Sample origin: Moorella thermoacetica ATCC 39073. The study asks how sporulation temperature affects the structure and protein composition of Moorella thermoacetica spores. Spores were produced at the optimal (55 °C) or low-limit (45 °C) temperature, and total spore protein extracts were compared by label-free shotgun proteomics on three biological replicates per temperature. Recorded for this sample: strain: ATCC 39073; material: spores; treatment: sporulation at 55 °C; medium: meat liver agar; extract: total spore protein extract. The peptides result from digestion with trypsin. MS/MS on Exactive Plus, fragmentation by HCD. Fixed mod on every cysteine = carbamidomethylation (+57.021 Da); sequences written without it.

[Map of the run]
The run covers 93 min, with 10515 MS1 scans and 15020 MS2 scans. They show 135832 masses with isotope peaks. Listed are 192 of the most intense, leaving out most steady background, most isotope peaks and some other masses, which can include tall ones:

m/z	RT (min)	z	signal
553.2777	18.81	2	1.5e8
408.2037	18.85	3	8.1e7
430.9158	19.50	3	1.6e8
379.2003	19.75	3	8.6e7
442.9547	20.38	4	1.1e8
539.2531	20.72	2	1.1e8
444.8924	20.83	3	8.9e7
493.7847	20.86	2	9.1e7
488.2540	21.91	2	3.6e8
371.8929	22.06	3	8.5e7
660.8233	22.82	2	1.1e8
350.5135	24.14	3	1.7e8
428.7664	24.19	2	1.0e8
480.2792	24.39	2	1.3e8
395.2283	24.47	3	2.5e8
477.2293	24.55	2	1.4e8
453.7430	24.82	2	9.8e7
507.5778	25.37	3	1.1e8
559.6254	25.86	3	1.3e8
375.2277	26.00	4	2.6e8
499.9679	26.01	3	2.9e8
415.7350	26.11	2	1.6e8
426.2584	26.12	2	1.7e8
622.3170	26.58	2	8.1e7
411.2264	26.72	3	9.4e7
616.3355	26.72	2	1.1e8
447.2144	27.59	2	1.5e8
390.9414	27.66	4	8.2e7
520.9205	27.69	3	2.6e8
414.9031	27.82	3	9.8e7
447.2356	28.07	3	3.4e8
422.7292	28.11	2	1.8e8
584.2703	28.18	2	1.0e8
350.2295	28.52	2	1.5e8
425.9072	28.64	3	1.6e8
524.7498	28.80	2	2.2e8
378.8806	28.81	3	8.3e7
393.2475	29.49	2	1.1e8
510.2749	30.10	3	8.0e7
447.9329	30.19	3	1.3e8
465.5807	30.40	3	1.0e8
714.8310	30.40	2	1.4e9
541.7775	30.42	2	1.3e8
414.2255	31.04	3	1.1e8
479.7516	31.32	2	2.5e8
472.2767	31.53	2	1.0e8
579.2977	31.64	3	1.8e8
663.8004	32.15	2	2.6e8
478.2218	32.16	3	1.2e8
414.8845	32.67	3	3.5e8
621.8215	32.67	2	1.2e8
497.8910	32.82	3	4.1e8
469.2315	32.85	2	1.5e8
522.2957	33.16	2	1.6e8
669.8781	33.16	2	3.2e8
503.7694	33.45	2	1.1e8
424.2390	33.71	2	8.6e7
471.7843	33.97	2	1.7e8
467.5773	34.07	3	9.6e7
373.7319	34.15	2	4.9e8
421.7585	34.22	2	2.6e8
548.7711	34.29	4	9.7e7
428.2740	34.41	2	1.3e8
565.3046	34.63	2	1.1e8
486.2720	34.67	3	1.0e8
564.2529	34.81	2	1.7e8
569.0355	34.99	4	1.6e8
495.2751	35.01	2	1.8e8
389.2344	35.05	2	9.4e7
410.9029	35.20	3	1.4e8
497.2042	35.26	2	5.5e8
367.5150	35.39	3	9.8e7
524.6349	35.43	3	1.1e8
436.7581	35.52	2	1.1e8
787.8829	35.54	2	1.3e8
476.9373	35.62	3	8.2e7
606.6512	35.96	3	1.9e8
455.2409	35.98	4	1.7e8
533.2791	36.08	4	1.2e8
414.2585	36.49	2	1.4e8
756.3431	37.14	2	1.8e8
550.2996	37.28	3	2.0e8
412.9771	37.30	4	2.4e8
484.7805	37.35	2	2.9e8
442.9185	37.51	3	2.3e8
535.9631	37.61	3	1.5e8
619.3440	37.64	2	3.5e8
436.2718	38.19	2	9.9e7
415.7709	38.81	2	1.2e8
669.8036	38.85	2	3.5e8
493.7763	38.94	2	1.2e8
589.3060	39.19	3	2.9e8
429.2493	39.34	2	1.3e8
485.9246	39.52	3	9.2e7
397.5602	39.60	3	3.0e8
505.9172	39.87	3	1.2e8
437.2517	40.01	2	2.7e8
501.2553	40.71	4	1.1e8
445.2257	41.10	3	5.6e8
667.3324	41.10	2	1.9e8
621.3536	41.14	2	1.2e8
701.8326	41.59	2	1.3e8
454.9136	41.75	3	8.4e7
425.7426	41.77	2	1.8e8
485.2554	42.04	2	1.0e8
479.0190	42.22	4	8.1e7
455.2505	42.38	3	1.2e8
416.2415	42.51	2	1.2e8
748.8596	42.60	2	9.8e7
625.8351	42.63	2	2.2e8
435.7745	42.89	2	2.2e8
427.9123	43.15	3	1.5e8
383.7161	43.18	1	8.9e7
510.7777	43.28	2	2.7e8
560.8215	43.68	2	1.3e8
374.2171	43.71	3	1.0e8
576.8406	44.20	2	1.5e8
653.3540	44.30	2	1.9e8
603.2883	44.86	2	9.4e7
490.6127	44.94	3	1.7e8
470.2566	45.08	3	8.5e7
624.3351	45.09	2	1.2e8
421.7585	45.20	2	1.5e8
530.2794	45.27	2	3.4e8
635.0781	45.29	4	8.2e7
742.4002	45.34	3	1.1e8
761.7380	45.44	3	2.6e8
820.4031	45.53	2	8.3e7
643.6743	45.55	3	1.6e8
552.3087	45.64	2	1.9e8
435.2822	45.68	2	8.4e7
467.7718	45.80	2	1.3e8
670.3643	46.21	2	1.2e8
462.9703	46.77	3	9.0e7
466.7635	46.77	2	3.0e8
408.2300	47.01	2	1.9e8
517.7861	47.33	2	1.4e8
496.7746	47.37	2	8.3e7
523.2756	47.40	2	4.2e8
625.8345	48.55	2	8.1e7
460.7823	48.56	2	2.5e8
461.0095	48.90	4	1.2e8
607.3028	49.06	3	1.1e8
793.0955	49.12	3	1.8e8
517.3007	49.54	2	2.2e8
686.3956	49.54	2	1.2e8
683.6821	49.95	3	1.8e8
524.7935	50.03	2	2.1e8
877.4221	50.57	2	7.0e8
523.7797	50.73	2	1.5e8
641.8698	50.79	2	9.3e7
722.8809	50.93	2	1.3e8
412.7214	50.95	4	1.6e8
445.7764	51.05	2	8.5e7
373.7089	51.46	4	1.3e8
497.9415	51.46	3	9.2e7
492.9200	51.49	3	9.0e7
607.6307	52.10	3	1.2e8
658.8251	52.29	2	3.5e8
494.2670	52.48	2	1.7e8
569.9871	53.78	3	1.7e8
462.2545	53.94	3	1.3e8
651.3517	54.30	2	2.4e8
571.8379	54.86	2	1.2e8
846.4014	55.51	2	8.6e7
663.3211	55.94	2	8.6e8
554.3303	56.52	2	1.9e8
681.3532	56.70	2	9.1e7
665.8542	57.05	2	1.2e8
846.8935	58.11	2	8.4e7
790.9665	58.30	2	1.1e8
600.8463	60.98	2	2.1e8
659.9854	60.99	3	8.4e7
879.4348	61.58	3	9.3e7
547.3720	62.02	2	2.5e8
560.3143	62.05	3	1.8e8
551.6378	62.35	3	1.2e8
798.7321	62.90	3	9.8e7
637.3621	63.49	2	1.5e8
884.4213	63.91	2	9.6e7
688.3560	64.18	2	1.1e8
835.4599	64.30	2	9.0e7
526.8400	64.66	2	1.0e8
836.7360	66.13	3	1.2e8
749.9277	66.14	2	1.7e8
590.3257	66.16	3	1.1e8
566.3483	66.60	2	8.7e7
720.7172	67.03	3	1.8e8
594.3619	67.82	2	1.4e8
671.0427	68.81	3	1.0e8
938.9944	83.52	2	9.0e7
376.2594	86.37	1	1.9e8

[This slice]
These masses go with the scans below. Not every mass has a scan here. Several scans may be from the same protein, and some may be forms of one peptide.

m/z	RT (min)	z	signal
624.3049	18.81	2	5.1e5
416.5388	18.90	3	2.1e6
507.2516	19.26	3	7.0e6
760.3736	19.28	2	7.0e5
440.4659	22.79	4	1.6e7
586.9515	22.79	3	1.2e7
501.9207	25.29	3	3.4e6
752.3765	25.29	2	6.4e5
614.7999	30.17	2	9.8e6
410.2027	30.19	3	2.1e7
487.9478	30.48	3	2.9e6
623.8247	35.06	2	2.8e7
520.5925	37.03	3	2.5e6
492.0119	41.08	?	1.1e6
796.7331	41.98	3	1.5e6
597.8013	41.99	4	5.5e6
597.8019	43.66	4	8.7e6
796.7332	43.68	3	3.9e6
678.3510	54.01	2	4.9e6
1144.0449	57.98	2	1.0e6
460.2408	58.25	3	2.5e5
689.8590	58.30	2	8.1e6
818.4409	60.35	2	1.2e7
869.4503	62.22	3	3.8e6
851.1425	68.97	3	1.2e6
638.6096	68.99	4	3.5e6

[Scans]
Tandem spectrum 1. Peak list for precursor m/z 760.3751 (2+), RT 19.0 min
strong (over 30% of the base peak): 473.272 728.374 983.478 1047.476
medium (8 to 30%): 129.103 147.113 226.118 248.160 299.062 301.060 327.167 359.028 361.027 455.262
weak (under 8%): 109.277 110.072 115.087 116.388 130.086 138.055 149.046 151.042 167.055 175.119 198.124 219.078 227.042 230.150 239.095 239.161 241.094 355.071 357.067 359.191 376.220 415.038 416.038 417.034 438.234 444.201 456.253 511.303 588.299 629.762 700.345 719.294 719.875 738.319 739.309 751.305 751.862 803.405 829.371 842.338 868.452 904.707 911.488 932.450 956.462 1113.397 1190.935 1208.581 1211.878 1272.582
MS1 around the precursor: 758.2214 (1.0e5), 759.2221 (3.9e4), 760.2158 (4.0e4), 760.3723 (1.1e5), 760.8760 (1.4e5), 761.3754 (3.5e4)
Proposed sequence: AM(ox)ISRVEEDPQTK - 99%
Annotation: 129.103 y1-H2O; 130.086 y1-NH3; 147.113 y1; 198.124 int. PQ-CO; 219.078 b2; 226.118 int. PQ; 230.150 y2-H2O; 248.160 y2; 327.167 int. PQT; 359.191 y3-NH3; 376.220 y3; 455.262 y4-H2O; 473.272 y4; 588.299 y5; 728.374 precursor-CH4SO^2; 751.862 precursor-NH3^2; 803.405 b7; 868.452 b8-CH4SO; 932.450 b8; 983.478 b9-CH4SO; 1047.476 b9; 1272.582 b11

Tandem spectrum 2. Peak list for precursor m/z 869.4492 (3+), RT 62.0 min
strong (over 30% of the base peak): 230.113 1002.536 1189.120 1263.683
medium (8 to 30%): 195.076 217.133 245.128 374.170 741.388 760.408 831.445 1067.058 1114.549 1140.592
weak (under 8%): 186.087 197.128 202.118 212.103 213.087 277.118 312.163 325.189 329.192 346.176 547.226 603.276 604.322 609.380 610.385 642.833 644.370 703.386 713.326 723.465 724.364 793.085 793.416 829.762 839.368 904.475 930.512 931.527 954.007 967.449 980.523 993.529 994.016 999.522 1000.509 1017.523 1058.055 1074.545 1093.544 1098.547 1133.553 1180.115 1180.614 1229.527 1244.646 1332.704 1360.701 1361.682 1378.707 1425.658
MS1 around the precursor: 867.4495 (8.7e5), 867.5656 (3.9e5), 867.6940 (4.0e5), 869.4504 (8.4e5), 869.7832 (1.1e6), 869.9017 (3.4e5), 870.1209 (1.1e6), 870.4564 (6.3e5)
Proposed sequence: TQPFEPVATTRDGIYVAGVFQGPR - 99%
Annotation: 186.087 int. QG; 197.128 int. PV; 202.118 a2; 212.103 b2-H2O; 213.087 b2-NH3; 217.133 int. PF-CO; 230.113 b2; 245.128 int. PF; 277.118 int. FE; 312.163 y3-NH3; 329.192 y3; 374.170 int. PFE; 603.276 b5; 604.322 y5; 703.386 y6; 760.408 y7; 793.085 y22^3; 793.416 y22^3 13C; 831.445 y8; 904.475 y17^2; 930.512 y9; 954.007 y18^2; 993.529 y19-H2O^2; 994.016 y19-NH3^2; 1002.536 y19^2; 1058.055 y20-H2O^2; 1067.058 y20^2; 1140.592 y21^2; 1180.115 y22-H2O^2; 1180.614 y22-NH3^2; 1189.120 y22^2; 1263.683 y12; 1360.701 y13-H2O; 1361.682 y13-NH3; 1378.707 y13

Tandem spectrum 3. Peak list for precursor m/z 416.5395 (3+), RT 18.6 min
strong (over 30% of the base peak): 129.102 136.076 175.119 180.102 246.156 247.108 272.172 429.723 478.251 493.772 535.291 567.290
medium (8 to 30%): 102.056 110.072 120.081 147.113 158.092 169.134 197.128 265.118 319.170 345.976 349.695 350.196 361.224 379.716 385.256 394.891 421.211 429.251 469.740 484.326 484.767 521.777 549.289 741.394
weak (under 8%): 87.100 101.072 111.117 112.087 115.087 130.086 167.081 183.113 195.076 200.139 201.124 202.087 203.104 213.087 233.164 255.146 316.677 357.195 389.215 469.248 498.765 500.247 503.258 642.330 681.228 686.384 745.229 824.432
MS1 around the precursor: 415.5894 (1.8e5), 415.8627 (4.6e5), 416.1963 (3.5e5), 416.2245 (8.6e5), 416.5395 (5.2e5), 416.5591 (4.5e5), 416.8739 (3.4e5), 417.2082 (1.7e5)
Proposed sequence: EYPPERDVSR - 99%
Annotation: 102.056 a1; 112.087 imm. R-NH3; 136.076 imm. Y; 158.092 y1-NH3; 175.119 y1; 265.118 a2; 316.677 y5^2; 319.170 y8^3; 361.224 y3; 421.211 y7-NH3^2; 429.723 y7^2; 469.248 y8-H2O^2; 469.740 y8-NH3^2; 478.251 y8^2; 500.247 int. ERDV

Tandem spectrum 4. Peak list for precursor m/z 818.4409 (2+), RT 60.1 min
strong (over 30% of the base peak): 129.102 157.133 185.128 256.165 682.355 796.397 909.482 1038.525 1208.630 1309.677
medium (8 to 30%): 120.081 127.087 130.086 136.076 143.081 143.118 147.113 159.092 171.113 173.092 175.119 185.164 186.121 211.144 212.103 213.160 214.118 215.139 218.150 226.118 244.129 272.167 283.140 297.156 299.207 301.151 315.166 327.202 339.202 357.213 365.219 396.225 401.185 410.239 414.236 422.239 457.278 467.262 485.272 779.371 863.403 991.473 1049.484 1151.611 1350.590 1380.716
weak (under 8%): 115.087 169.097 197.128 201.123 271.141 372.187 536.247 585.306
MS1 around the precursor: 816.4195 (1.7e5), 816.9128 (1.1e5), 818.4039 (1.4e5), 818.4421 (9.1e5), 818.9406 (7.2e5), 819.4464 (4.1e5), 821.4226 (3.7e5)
Proposed sequence: IAAATGIELNPYGFAK - 99%
Annotation: 115.087 int. AA-CO; 120.081 imm. F; 129.102 y1-H2O; 130.086 y1-NH3; 136.076 imm. Y; 143.081 int. AA; 143.118 int. GI-CO; 147.113 y1; 157.133 a2; 171.113 int. GI; 173.092 int. AT; 185.128 b2; 201.123 y2-NH3; 212.103 int. NP; 214.118 int. AAA; 218.150 y2; 226.118 int. AAT-H2O; 244.129 int. AAT; 256.165 b3; 299.207 a4; 301.151 int. AATG; 315.166 int. AAAT; 327.202 b4; 365.219 y3; 410.239 b5-H2O; 422.239 y4; 457.278 a6; 467.262 b6-H2O; 485.272 b6; 536.247 int. PYGFA; 585.306 y5; 682.355 y6; 779.371 y7-NH3; 796.397 y7; 909.482 y8; 1038.525 y9; 1151.611 y10; 1208.630 y11; 1309.677 y12; 1380.716 y13

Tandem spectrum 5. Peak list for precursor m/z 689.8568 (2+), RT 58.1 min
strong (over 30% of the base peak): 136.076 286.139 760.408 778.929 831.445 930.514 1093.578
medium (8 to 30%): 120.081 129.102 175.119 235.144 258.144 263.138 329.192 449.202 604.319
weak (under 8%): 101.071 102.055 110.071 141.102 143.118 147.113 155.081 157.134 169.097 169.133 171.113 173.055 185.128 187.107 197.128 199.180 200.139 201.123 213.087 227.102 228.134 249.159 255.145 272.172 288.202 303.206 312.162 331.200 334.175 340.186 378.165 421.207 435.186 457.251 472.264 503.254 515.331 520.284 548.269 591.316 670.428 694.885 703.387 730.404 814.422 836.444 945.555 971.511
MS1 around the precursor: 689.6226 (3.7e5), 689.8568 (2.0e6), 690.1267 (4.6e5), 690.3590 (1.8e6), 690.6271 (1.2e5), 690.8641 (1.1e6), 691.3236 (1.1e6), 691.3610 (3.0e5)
Compared with scan 2, this peptide measures about 1227.63 Da lighter. The peaks in common include scan 2's y3, y5, y6, y7, y8 and y9.
Proposed sequence: DGIYVAGVFQGPR - 99%
Annotation: 101.071 imm. Q; 120.081 imm. F; 136.076 imm. Y; 143.118 int. GI-CO; 155.081 int. GP; 171.113 int. GI; 173.055 b2; 175.119 y1; 228.134 int. VAG; 235.144 int. YV-CO; 255.145 y2-NH3; 258.144 a3; 263.138 int. YV; 272.172 y2; 286.139 b3; 329.192 y3; 334.175 int. GIY; 421.207 a4; 449.202 b4; 457.251 y4; 548.269 b5; 604.319 y5; 703.387 y6; 760.408 y7; 814.422 y8-NH3; 831.445 y8; 930.514 y9; 1093.578 y10

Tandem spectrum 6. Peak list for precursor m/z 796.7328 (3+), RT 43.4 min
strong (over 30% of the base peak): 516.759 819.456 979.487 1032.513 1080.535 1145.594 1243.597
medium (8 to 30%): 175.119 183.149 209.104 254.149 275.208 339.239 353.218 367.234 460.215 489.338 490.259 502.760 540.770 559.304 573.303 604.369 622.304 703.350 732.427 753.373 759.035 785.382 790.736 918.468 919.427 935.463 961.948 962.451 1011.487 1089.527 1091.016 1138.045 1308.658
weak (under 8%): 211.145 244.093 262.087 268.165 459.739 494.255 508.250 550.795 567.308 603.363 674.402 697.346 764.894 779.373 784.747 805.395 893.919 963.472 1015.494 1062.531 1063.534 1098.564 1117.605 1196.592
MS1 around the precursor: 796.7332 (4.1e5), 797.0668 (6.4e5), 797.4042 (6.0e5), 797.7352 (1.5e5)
Proposed sequence: LPGVVHAEDNLYTCSQDTLKK - 99%
Annotation: 183.149 a2; 209.104 int. HA; 211.145 b2; 244.093 int. QD; 254.149 int. PGV; 262.087 int. TC; 268.165 b3; 275.208 y2; 339.239 a4; 353.218 int. PGVV; 367.234 b4; 459.739 b9^2; 489.338 y4; 508.250 b10-NH3^2; 516.759 b10^2; 540.770 y9^2; 573.303 b11^2; 603.363 b6; 604.369 y5; 622.304 y10^2; 674.402 b7; 732.427 y6; 759.035 y20^3; 785.382 b14^2; 790.736 precursor-H2O^3; 819.456 y7; 918.468 b9; 961.948 y16^2; 962.451 y8-NH3; 979.487 y8; 1011.487 y17^2; 1015.494 b10-NH3; 1032.513 b10; 1062.531 y9-H2O; 1063.534 y9-H2O 13C; 1080.535 y9; 1089.527 y19^2; 1117.605 a11; 1138.045 y20^2; 1145.594 b11; 1243.597 y10; 1308.658 b12

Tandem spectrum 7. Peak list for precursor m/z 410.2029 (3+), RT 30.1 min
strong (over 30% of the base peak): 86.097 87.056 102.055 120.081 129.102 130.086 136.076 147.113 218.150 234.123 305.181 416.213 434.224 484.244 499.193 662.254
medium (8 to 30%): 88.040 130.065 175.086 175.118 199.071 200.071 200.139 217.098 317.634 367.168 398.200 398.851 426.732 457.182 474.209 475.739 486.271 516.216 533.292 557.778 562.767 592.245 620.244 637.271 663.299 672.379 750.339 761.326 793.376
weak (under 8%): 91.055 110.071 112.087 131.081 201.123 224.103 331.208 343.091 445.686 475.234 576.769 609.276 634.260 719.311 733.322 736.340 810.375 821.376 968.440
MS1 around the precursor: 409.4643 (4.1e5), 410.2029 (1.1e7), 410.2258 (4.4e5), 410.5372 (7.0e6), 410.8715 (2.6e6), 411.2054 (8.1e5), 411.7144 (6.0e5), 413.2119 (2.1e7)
Proposed sequence: NFDRYVESAK - 99%
Annotation: 87.056 a1; 88.040 imm. D; 102.055 imm. E; 112.087 imm. R-NH3; 120.081 imm. F; 129.102 y1-H2O; 130.086 y1-NH3; 136.076 imm. Y; 147.113 y1; 200.139 y2-H2O; 201.123 y2-NH3; 218.150 y2; 234.123 a2; 305.181 y3; 416.213 y4-H2O; 426.732 y7^2; 434.224 y4; 484.244 y8^2; 516.216 b4-NH3; 533.292 y5; 557.778 y9^2

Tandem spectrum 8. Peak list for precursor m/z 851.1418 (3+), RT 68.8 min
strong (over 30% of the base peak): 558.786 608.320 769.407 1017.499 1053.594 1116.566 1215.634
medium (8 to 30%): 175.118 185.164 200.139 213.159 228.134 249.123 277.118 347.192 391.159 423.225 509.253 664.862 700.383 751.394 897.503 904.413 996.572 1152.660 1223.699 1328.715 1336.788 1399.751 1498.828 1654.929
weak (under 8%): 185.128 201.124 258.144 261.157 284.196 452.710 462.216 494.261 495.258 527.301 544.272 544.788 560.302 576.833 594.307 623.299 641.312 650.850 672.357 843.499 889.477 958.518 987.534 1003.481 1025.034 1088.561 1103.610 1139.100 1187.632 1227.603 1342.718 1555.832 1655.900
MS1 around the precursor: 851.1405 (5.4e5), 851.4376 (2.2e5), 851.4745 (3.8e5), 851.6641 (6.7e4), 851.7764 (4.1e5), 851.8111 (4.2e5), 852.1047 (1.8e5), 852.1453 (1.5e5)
Proposed sequence: VQREEFDLVVLAVGVKPPIDAEK - 99%
Annotation: 185.128 int. LA; 185.164 int. LV-CO; 200.139 a2; 213.159 int. LV; 228.134 b2; 258.144 y2-H2O; 284.196 int. VLA; 347.192 y3; 423.225 int. PPID; 452.710 b7^2; 462.216 y4; 494.261 int. PPIDA; 509.253 b8^2; 527.301 y10^2; 558.786 b9^2; 576.833 y11^2; 608.320 b10^2; 623.299 int. PPIDAE; 664.862 b11^2; 672.357 y6; 700.383 b12^2; 751.394 y7-H2O; 769.407 y7; 897.503 y8; 904.413 b7; 996.572 y9; 1017.499 b8; 1053.594 y10; 1116.566 b9; 1152.660 y11; 1187.632 a10; 1215.634 b10; 1223.699 y12; 1328.715 b11; 1336.788 y13; 1399.751 b12; 1498.828 b13; 1555.832 b14
Probably co-isolated: FENIEQGALAHGIDVDGLIADLNK (3+), giving 261.157 y2; 277.118 b2; 391.159 b3; 560.302 y5; 958.518 y9; 1342.718 y13

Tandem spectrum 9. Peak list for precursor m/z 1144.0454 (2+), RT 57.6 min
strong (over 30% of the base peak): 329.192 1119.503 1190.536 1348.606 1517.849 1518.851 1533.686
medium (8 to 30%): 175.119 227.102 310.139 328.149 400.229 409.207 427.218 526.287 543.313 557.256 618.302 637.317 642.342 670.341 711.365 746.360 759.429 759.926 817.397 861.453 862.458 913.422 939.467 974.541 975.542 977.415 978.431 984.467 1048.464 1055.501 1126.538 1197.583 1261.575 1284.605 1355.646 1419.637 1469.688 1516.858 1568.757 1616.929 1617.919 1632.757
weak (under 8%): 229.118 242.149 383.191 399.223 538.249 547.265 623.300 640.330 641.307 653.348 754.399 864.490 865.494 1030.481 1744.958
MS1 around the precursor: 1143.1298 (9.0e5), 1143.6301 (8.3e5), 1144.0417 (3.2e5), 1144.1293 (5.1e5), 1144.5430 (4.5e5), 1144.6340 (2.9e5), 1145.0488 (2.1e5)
Proposed sequence: DIPETVVNASAAAACAGAAM(ox)APGR - 99%
Annotation: 175.119 y1; 229.118 b2; 310.139 int. PET-H2O; 328.149 int. PET; 329.192 y3; 400.229 y4; 427.218 int. PETV; 526.287 int. PETVV; 538.249 b5-H2O; 547.265 y5; 618.302 y6; 637.317 b6-H2O; 640.330 int. PETVVN; 746.360 y8; 754.399 b7; 817.397 y9; 939.467 b9; 984.467 y11-CH4SO; 1048.464 y11; 1055.501 y12-CH4SO; 1119.503 y12; 1126.538 y13-CH4SO; 1190.536 y13; 1197.583 y14-CH4SO; 1261.575 y14; 1284.605 y15-CH4SO; 1348.606 y15; 1355.646 y16-CH4SO; 1419.637 y16; 1469.688 y17-CH4SO; 1533.686 y17; 1568.757 y18-CH4SO; 1632.757 y18

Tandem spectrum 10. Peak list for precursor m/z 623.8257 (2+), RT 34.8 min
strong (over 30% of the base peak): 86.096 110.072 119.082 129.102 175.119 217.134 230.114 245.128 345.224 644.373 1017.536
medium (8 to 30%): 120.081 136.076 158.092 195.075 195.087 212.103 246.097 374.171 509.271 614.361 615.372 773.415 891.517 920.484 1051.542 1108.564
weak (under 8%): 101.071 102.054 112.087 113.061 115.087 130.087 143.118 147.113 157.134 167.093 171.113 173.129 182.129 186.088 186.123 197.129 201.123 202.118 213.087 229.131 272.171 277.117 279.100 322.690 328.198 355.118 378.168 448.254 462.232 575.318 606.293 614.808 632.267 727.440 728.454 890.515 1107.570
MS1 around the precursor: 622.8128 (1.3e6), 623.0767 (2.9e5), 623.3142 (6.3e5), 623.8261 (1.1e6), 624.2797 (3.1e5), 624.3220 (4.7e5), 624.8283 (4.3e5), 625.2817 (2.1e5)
Against scan 2, this peptide measures about 1359.69 Da lighter. Shared peaks include scan 2's b2. Moved by the same mass, divided by the ion's charge: that scan's y19^2 to 322.690 (y6^2 here), y22^2 to 509.271 (y9^2 here).
Proposed sequence: TQPFEPVATTR - 99%
Annotation: 101.071 imm. Q; 102.054 imm. E; 112.087 imm. R-NH3; 120.081 imm. F; 158.092 y1-NH3; 175.119 y1; 202.118 a2; 212.103 b2-H2O; 213.087 b2-NH3; 230.114 b2; 322.690 y6^2; 374.171 int. PFE; 448.254 y4; 509.271 y9^2; 644.373 y6; 773.415 y7; 920.484 y8; 1017.536 y9

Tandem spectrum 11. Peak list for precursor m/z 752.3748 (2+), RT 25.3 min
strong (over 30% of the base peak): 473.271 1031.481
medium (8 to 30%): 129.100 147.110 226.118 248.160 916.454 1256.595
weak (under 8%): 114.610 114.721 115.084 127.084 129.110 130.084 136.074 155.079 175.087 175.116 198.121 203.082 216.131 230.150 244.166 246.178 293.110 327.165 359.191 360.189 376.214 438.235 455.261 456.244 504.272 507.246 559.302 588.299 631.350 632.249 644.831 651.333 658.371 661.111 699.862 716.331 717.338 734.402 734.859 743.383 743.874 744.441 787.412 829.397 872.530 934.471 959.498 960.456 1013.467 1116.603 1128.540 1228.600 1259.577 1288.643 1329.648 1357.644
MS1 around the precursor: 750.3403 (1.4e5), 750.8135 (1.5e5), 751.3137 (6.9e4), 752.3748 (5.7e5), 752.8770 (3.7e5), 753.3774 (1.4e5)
Relative to scan 1, this peptide measures about 16.00 Da lighter. The peaks in common include that scan's y1, y2, y3, y4 and y5. Shifted by that mass: scan 1's b2 to 203.082, b7 to 787.412, b8 to 916.454, b9 to 1031.481, b11 to 1256.595.
Proposed sequence: AMISRVEEDPQTK - 99%
Annotation: 130.084 y1-NH3; 147.110 y1; 175.087 a2; 203.082 b2; 226.118 int. PQ; 230.150 y2-H2O; 248.160 y2; 327.165 int. PQT; 359.191 y3-NH3; 376.214 y3; 455.261 y4-H2O; 456.244 y4-NH3; 473.271 y4; 507.246 b9-H2O^2; 559.302 b5; 588.299 y5; 651.333 y11^2; 658.371 b6; 717.338 y6; 743.383 precursor-H2O^2; 743.874 precursor-NH3^2; 787.412 b7; 916.454 b8; 1013.467 b9-H2O; 1031.481 b9; 1128.540 b10; 1228.600 a11; 1256.595 b11; 1329.648 a12; 1357.644 b12
Probably co-isolated: SKGDEDKLSNALAR (2+), giving 631.350 y6; 632.249 b6; 872.530 y8; 960.456 b9; 1116.603 y10; 1288.643 y12

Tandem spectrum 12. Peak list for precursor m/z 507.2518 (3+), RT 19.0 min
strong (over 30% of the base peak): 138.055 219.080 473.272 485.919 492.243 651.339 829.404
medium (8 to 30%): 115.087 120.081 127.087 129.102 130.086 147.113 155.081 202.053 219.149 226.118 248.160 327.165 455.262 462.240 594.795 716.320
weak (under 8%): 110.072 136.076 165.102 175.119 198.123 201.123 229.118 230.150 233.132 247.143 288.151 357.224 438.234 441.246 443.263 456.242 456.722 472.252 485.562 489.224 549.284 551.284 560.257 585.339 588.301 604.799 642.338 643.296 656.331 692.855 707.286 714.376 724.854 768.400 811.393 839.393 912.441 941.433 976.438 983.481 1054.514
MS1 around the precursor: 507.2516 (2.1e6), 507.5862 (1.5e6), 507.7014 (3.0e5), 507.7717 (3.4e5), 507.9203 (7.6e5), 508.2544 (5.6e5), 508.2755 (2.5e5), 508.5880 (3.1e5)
The same neutral mass as scan 1, at another charge and at about the same time. Shared peaks include that scan's b2, y1, y2, y4 and y5.
Proposed sequence: AM(ox)ISRVEEDPQTK - 99%
Annotation: 129.102 y1-H2O; 130.086 y1-NH3; 147.113 y1; 155.081 b2-CH4SO; 219.080 b2; 230.150 y2-H2O; 248.160 y2; 288.151 b5^2; 327.165 int. PQT; 357.224 int. ISR; 455.262 y4-H2O; 456.242 y4-NH3; 472.252 int. SRVE; 473.272 y4; 485.919 precursor-CH4SO^3; 551.284 y9^2; 588.301 y5; 594.795 y10^2; 642.338 y11-H2O^2; 651.339 y11^2; 692.855 y12-CH4SO^2; 724.854 y12^2; 983.481 b9-CH4SO

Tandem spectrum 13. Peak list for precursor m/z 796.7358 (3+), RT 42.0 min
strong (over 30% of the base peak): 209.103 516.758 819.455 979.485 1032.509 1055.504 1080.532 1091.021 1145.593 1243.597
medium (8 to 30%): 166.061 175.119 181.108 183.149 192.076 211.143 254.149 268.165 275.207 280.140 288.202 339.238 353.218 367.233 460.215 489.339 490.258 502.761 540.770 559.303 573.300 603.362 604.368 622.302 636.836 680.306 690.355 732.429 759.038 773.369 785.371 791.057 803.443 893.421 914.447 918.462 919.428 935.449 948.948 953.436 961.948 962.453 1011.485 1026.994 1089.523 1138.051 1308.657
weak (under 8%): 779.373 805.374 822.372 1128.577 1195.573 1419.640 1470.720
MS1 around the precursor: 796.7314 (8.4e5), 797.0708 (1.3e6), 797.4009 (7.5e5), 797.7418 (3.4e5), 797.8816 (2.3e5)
The same precursor as scan 6. Recurring here: scan 6's y9^2, y10, y10^2, y16^2, y17^2, y19^2, y20^2 and y20^3.
Proposed sequence: LPGVVHAEDNLYTCSQDTLKK - 99%
Annotation: 181.108 int. HA-CO; 183.149 a2; 209.103 int. HA; 211.143 b2; 254.149 int. PGV; 268.165 b3; 275.207 y2; 339.238 a4; 353.218 int. PGVV; 367.233 b4; 489.339 y4; 516.758 b10^2; 540.770 y9^2; 573.300 b11^2; 603.362 b6; 604.368 y5; 622.302 y10^2; 732.429 y6; 759.038 y20^3; 785.371 b14^2; 791.057 precursor-NH3^3; 803.443 b8; 819.455 y7; 893.421 y15^2; 918.462 b9; 953.436 y16-NH3^2; 961.948 y16^2; 962.453 y8-NH3; 979.485 y8; 1011.485 y17^2; 1032.509 b10; 1080.532 y9; 1089.523 y19^2; 1138.051 y20^2; 1145.593 b11; 1243.597 y10; 1308.657 b12; 1470.720 y12

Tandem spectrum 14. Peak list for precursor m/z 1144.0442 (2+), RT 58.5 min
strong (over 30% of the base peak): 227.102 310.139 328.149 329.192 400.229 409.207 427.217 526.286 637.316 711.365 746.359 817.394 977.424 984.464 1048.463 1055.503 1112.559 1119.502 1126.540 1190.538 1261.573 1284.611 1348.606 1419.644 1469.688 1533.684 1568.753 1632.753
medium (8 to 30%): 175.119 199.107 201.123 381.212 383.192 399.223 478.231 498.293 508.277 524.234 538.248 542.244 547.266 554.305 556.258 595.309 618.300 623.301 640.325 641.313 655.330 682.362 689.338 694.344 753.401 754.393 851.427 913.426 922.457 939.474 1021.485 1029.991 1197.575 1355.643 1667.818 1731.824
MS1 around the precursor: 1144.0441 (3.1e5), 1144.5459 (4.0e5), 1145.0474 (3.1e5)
The same precursor as scan 9. Shared peaks include scan 9's y11, y12, y13, y14, y15, y16, y17 and y18.
Proposed sequence: DIPETVVNASAAAACAGAAM(ox)APGR - 99%
Annotation: 175.119 y1; 199.107 int. PE-CO; 201.123 a2; 227.102 int. PE; 310.139 int. PET-H2O; 328.149 int. PET; 329.192 y3; 400.229 y4; 427.217 int. PETV; 526.286 int. PETVV; 538.248 b5-H2O; 547.266 y5; 554.305 y6-CH4SO; 556.258 b5; 618.300 y6; 637.316 b6-H2O; 640.325 int. PETVVN; 655.330 b6; 682.362 y8-CH4SO; 689.338 y7; 746.359 y8; 753.401 y9-CH4SO; 754.393 b7; 817.394 y9; 913.426 y10-CH4SO; 922.457 b9-NH3; 939.474 b9; 977.424 y10; 984.464 y11-CH4SO; 1029.991 y22^2; 1048.463 y11; 1055.503 y12-CH4SO; 1119.502 y12; 1126.540 y13-CH4SO; 1190.538 y13; 1197.575 y14-CH4SO; 1261.573 y14; 1284.611 y15-CH4SO; 1348.606 y15; 1355.643 y16-CH4SO; 1419.644 y16; 1469.688 y17-CH4SO; 1533.684 y17; 1568.753 y18-CH4SO; 1632.753 y18; 1667.818 y19-CH4SO; 1731.824 y19

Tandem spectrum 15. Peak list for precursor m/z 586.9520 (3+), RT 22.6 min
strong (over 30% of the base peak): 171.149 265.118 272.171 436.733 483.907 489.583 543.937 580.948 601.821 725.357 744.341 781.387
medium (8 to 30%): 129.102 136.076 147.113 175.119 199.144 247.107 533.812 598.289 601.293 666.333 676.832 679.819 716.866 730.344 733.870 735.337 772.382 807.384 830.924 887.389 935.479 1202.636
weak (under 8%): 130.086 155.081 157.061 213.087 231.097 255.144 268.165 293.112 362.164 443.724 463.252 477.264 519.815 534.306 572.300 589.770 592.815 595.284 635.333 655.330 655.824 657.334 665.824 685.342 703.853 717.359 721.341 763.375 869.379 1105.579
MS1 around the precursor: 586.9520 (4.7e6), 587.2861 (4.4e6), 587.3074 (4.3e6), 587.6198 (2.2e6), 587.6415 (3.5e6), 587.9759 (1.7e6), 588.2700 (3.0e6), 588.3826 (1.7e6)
Against scan 3, this peptide measures about 511.24 Da heavier. The peaks in common include that scan's y1. Moved by the same mass, divided by the ion's charge: that scan's y5^2 to 572.300 (y9^2 here), y7^2 to 685.342 (y11^2 here), y8^2 to 733.870 (y12^2 here), y8^3 to 489.583 (y12^3 here).
Proposed sequence: EYPPERDVSREEPR - 99%
Annotation: 136.076 imm. Y; 175.119 y1; 255.144 y2-NH3; 265.118 a2; 272.171 y2; 293.112 b2; 436.733 y7^2; 489.583 y12^3; 543.937 y13^3; 572.300 y9^2; 580.948 precursor-H2O^3; 595.284 int. PPERD; 676.832 y11-NH3^2; 679.819 b11^2; 685.342 y11^2; 725.357 y12-NH3^2; 733.870 y12^2; 735.337 b12-H2O^2; 744.341 b12^2; 869.379 b7-H2O; 887.389 b7
Probably co-isolated: VVETEPGIKGDTATGGTK (3+), giving 147.113 y1; 199.144 b2; 463.252 y5; 635.333 y7; 655.330 b6; 807.384 y9; 935.479 y10; 1105.579 y12; 1202.636 y13

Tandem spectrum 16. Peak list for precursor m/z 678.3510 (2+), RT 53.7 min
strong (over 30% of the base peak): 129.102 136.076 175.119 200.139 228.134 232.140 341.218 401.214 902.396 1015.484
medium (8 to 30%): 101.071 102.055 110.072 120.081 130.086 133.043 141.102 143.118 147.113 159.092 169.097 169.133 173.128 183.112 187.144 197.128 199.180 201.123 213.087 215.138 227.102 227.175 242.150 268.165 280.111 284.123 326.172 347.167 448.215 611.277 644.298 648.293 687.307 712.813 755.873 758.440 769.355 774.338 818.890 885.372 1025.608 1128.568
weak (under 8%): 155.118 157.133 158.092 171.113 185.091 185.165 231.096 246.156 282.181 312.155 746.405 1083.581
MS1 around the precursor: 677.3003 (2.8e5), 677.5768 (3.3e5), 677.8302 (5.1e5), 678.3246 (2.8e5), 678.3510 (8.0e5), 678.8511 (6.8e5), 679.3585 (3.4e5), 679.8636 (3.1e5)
Proposed sequence: NLIIQYYTDGR - 99%
Annotation: 101.071 imm. Q; 136.076 imm. Y; 158.092 y1-NH3; 175.119 y1; 199.180 int. LI-CO; 200.139 a2; 227.175 int. LI; 228.134 b2; 232.140 y2; 242.150 int. IQ; 341.218 b3; 347.167 y3; 448.215 y4; 611.277 y5; 774.338 y6; 885.372 y7-NH3; 902.396 y7; 1015.484 y8; 1128.568 y9

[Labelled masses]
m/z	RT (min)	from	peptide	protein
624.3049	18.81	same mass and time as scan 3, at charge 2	EYPPERDVSR	4Fe-4S ferredoxin, iron-sulfur binding protein (Q2RJ81)
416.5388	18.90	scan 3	EYPPERDVSR	4Fe-4S ferredoxin, iron-sulfur binding protein (Q2RJ81)
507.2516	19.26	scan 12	AM(ox)ISRVEEDPQTK	4Fe-4S ferredoxin, iron-sulfur binding protein (Q2RJ81)
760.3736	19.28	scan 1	AM(ox)ISRVEEDPQTK	4Fe-4S ferredoxin, iron-sulfur binding protein (Q2RJ81)
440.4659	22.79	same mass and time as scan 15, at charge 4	EYPPERDVSREEPR	4Fe-4S ferredoxin, iron-sulfur binding protein (Q2RJ81)
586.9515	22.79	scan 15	EYPPERDVSREEPR	4Fe-4S ferredoxin, iron-sulfur binding protein (Q2RJ81)
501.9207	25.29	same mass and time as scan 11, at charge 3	AMISRVEEDPQTK	4Fe-4S ferredoxin, iron-sulfur binding protein (Q2RJ81)
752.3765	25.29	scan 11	AMISRVEEDPQTK	4Fe-4S ferredoxin, iron-sulfur binding protein (Q2RJ81)
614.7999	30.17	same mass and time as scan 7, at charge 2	NFDRYVESAK	4Fe-4S ferredoxin, iron-sulfur binding protein (Q2RJ81)
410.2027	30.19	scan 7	NFDRYVESAK	4Fe-4S ferredoxin, iron-sulfur binding protein (Q2RJ81)
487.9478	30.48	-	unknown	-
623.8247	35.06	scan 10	TQPFEPVATTR	4Fe-4S ferredoxin, iron-sulfur binding protein (Q2RJ81)
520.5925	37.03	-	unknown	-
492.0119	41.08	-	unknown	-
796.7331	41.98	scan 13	LPGVVHAEDNLYTCSQDTLKK	4Fe-4S ferredoxin, iron-sulfur binding protein (Q2RJ81)
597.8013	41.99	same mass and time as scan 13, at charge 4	LPGVVHAEDNLYTCSQDTLKK	4Fe-4S ferredoxin, iron-sulfur binding protein (Q2RJ81)
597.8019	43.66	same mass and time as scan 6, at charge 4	LPGVVHAEDNLYTCSQDTLKK	4Fe-4S ferredoxin, iron-sulfur binding protein (Q2RJ81)
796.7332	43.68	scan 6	LPGVVHAEDNLYTCSQDTLKK	4Fe-4S ferredoxin, iron-sulfur binding protein (Q2RJ81)
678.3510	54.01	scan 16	NLIIQYYTDGR	4Fe-4S ferredoxin, iron-sulfur binding protein (Q2RJ81)
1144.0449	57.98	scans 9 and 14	DIPETVVNASAAAACAGAAM(ox)APGR	4Fe-4S ferredoxin, iron-sulfur binding protein (Q2RJ81)
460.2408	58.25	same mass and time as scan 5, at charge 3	DGIYVAGVFQGPR	4Fe-4S ferredoxin, iron-sulfur binding protein (Q2RJ81)
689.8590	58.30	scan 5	DGIYVAGVFQGPR	4Fe-4S ferredoxin, iron-sulfur binding protein (Q2RJ81)
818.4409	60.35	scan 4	IAAATGIELNPYGFAK	4Fe-4S ferredoxin, iron-sulfur binding protein (Q2RJ81)
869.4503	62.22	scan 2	TQPFEPVATTRDGIYVAGVFQGPR	4Fe-4S ferredoxin, iron-sulfur binding protein (Q2RJ81)
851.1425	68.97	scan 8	VQREEFDLVVLAVGVKPPIDAEK	4Fe-4S ferredoxin, iron-sulfur binding protein (Q2RJ81)
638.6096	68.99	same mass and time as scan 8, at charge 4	VQREEFDLVVLAVGVKPPIDAEK	4Fe-4S ferredoxin, iron-sulfur binding protein (Q2RJ81)

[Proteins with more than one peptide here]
- Scans 1, 2, 3, 4, 5, 6, 7, 8, 9, 10, 11, 12, 13, 14, 15 and 16: 12 peptides of 4Fe-4S ferredoxin, iron-sulfur binding protein (Moth_1194, Q2RJ81). These scans cover residues 777-786, 795-905, 913-926 and 954-974 of its 1487 residues.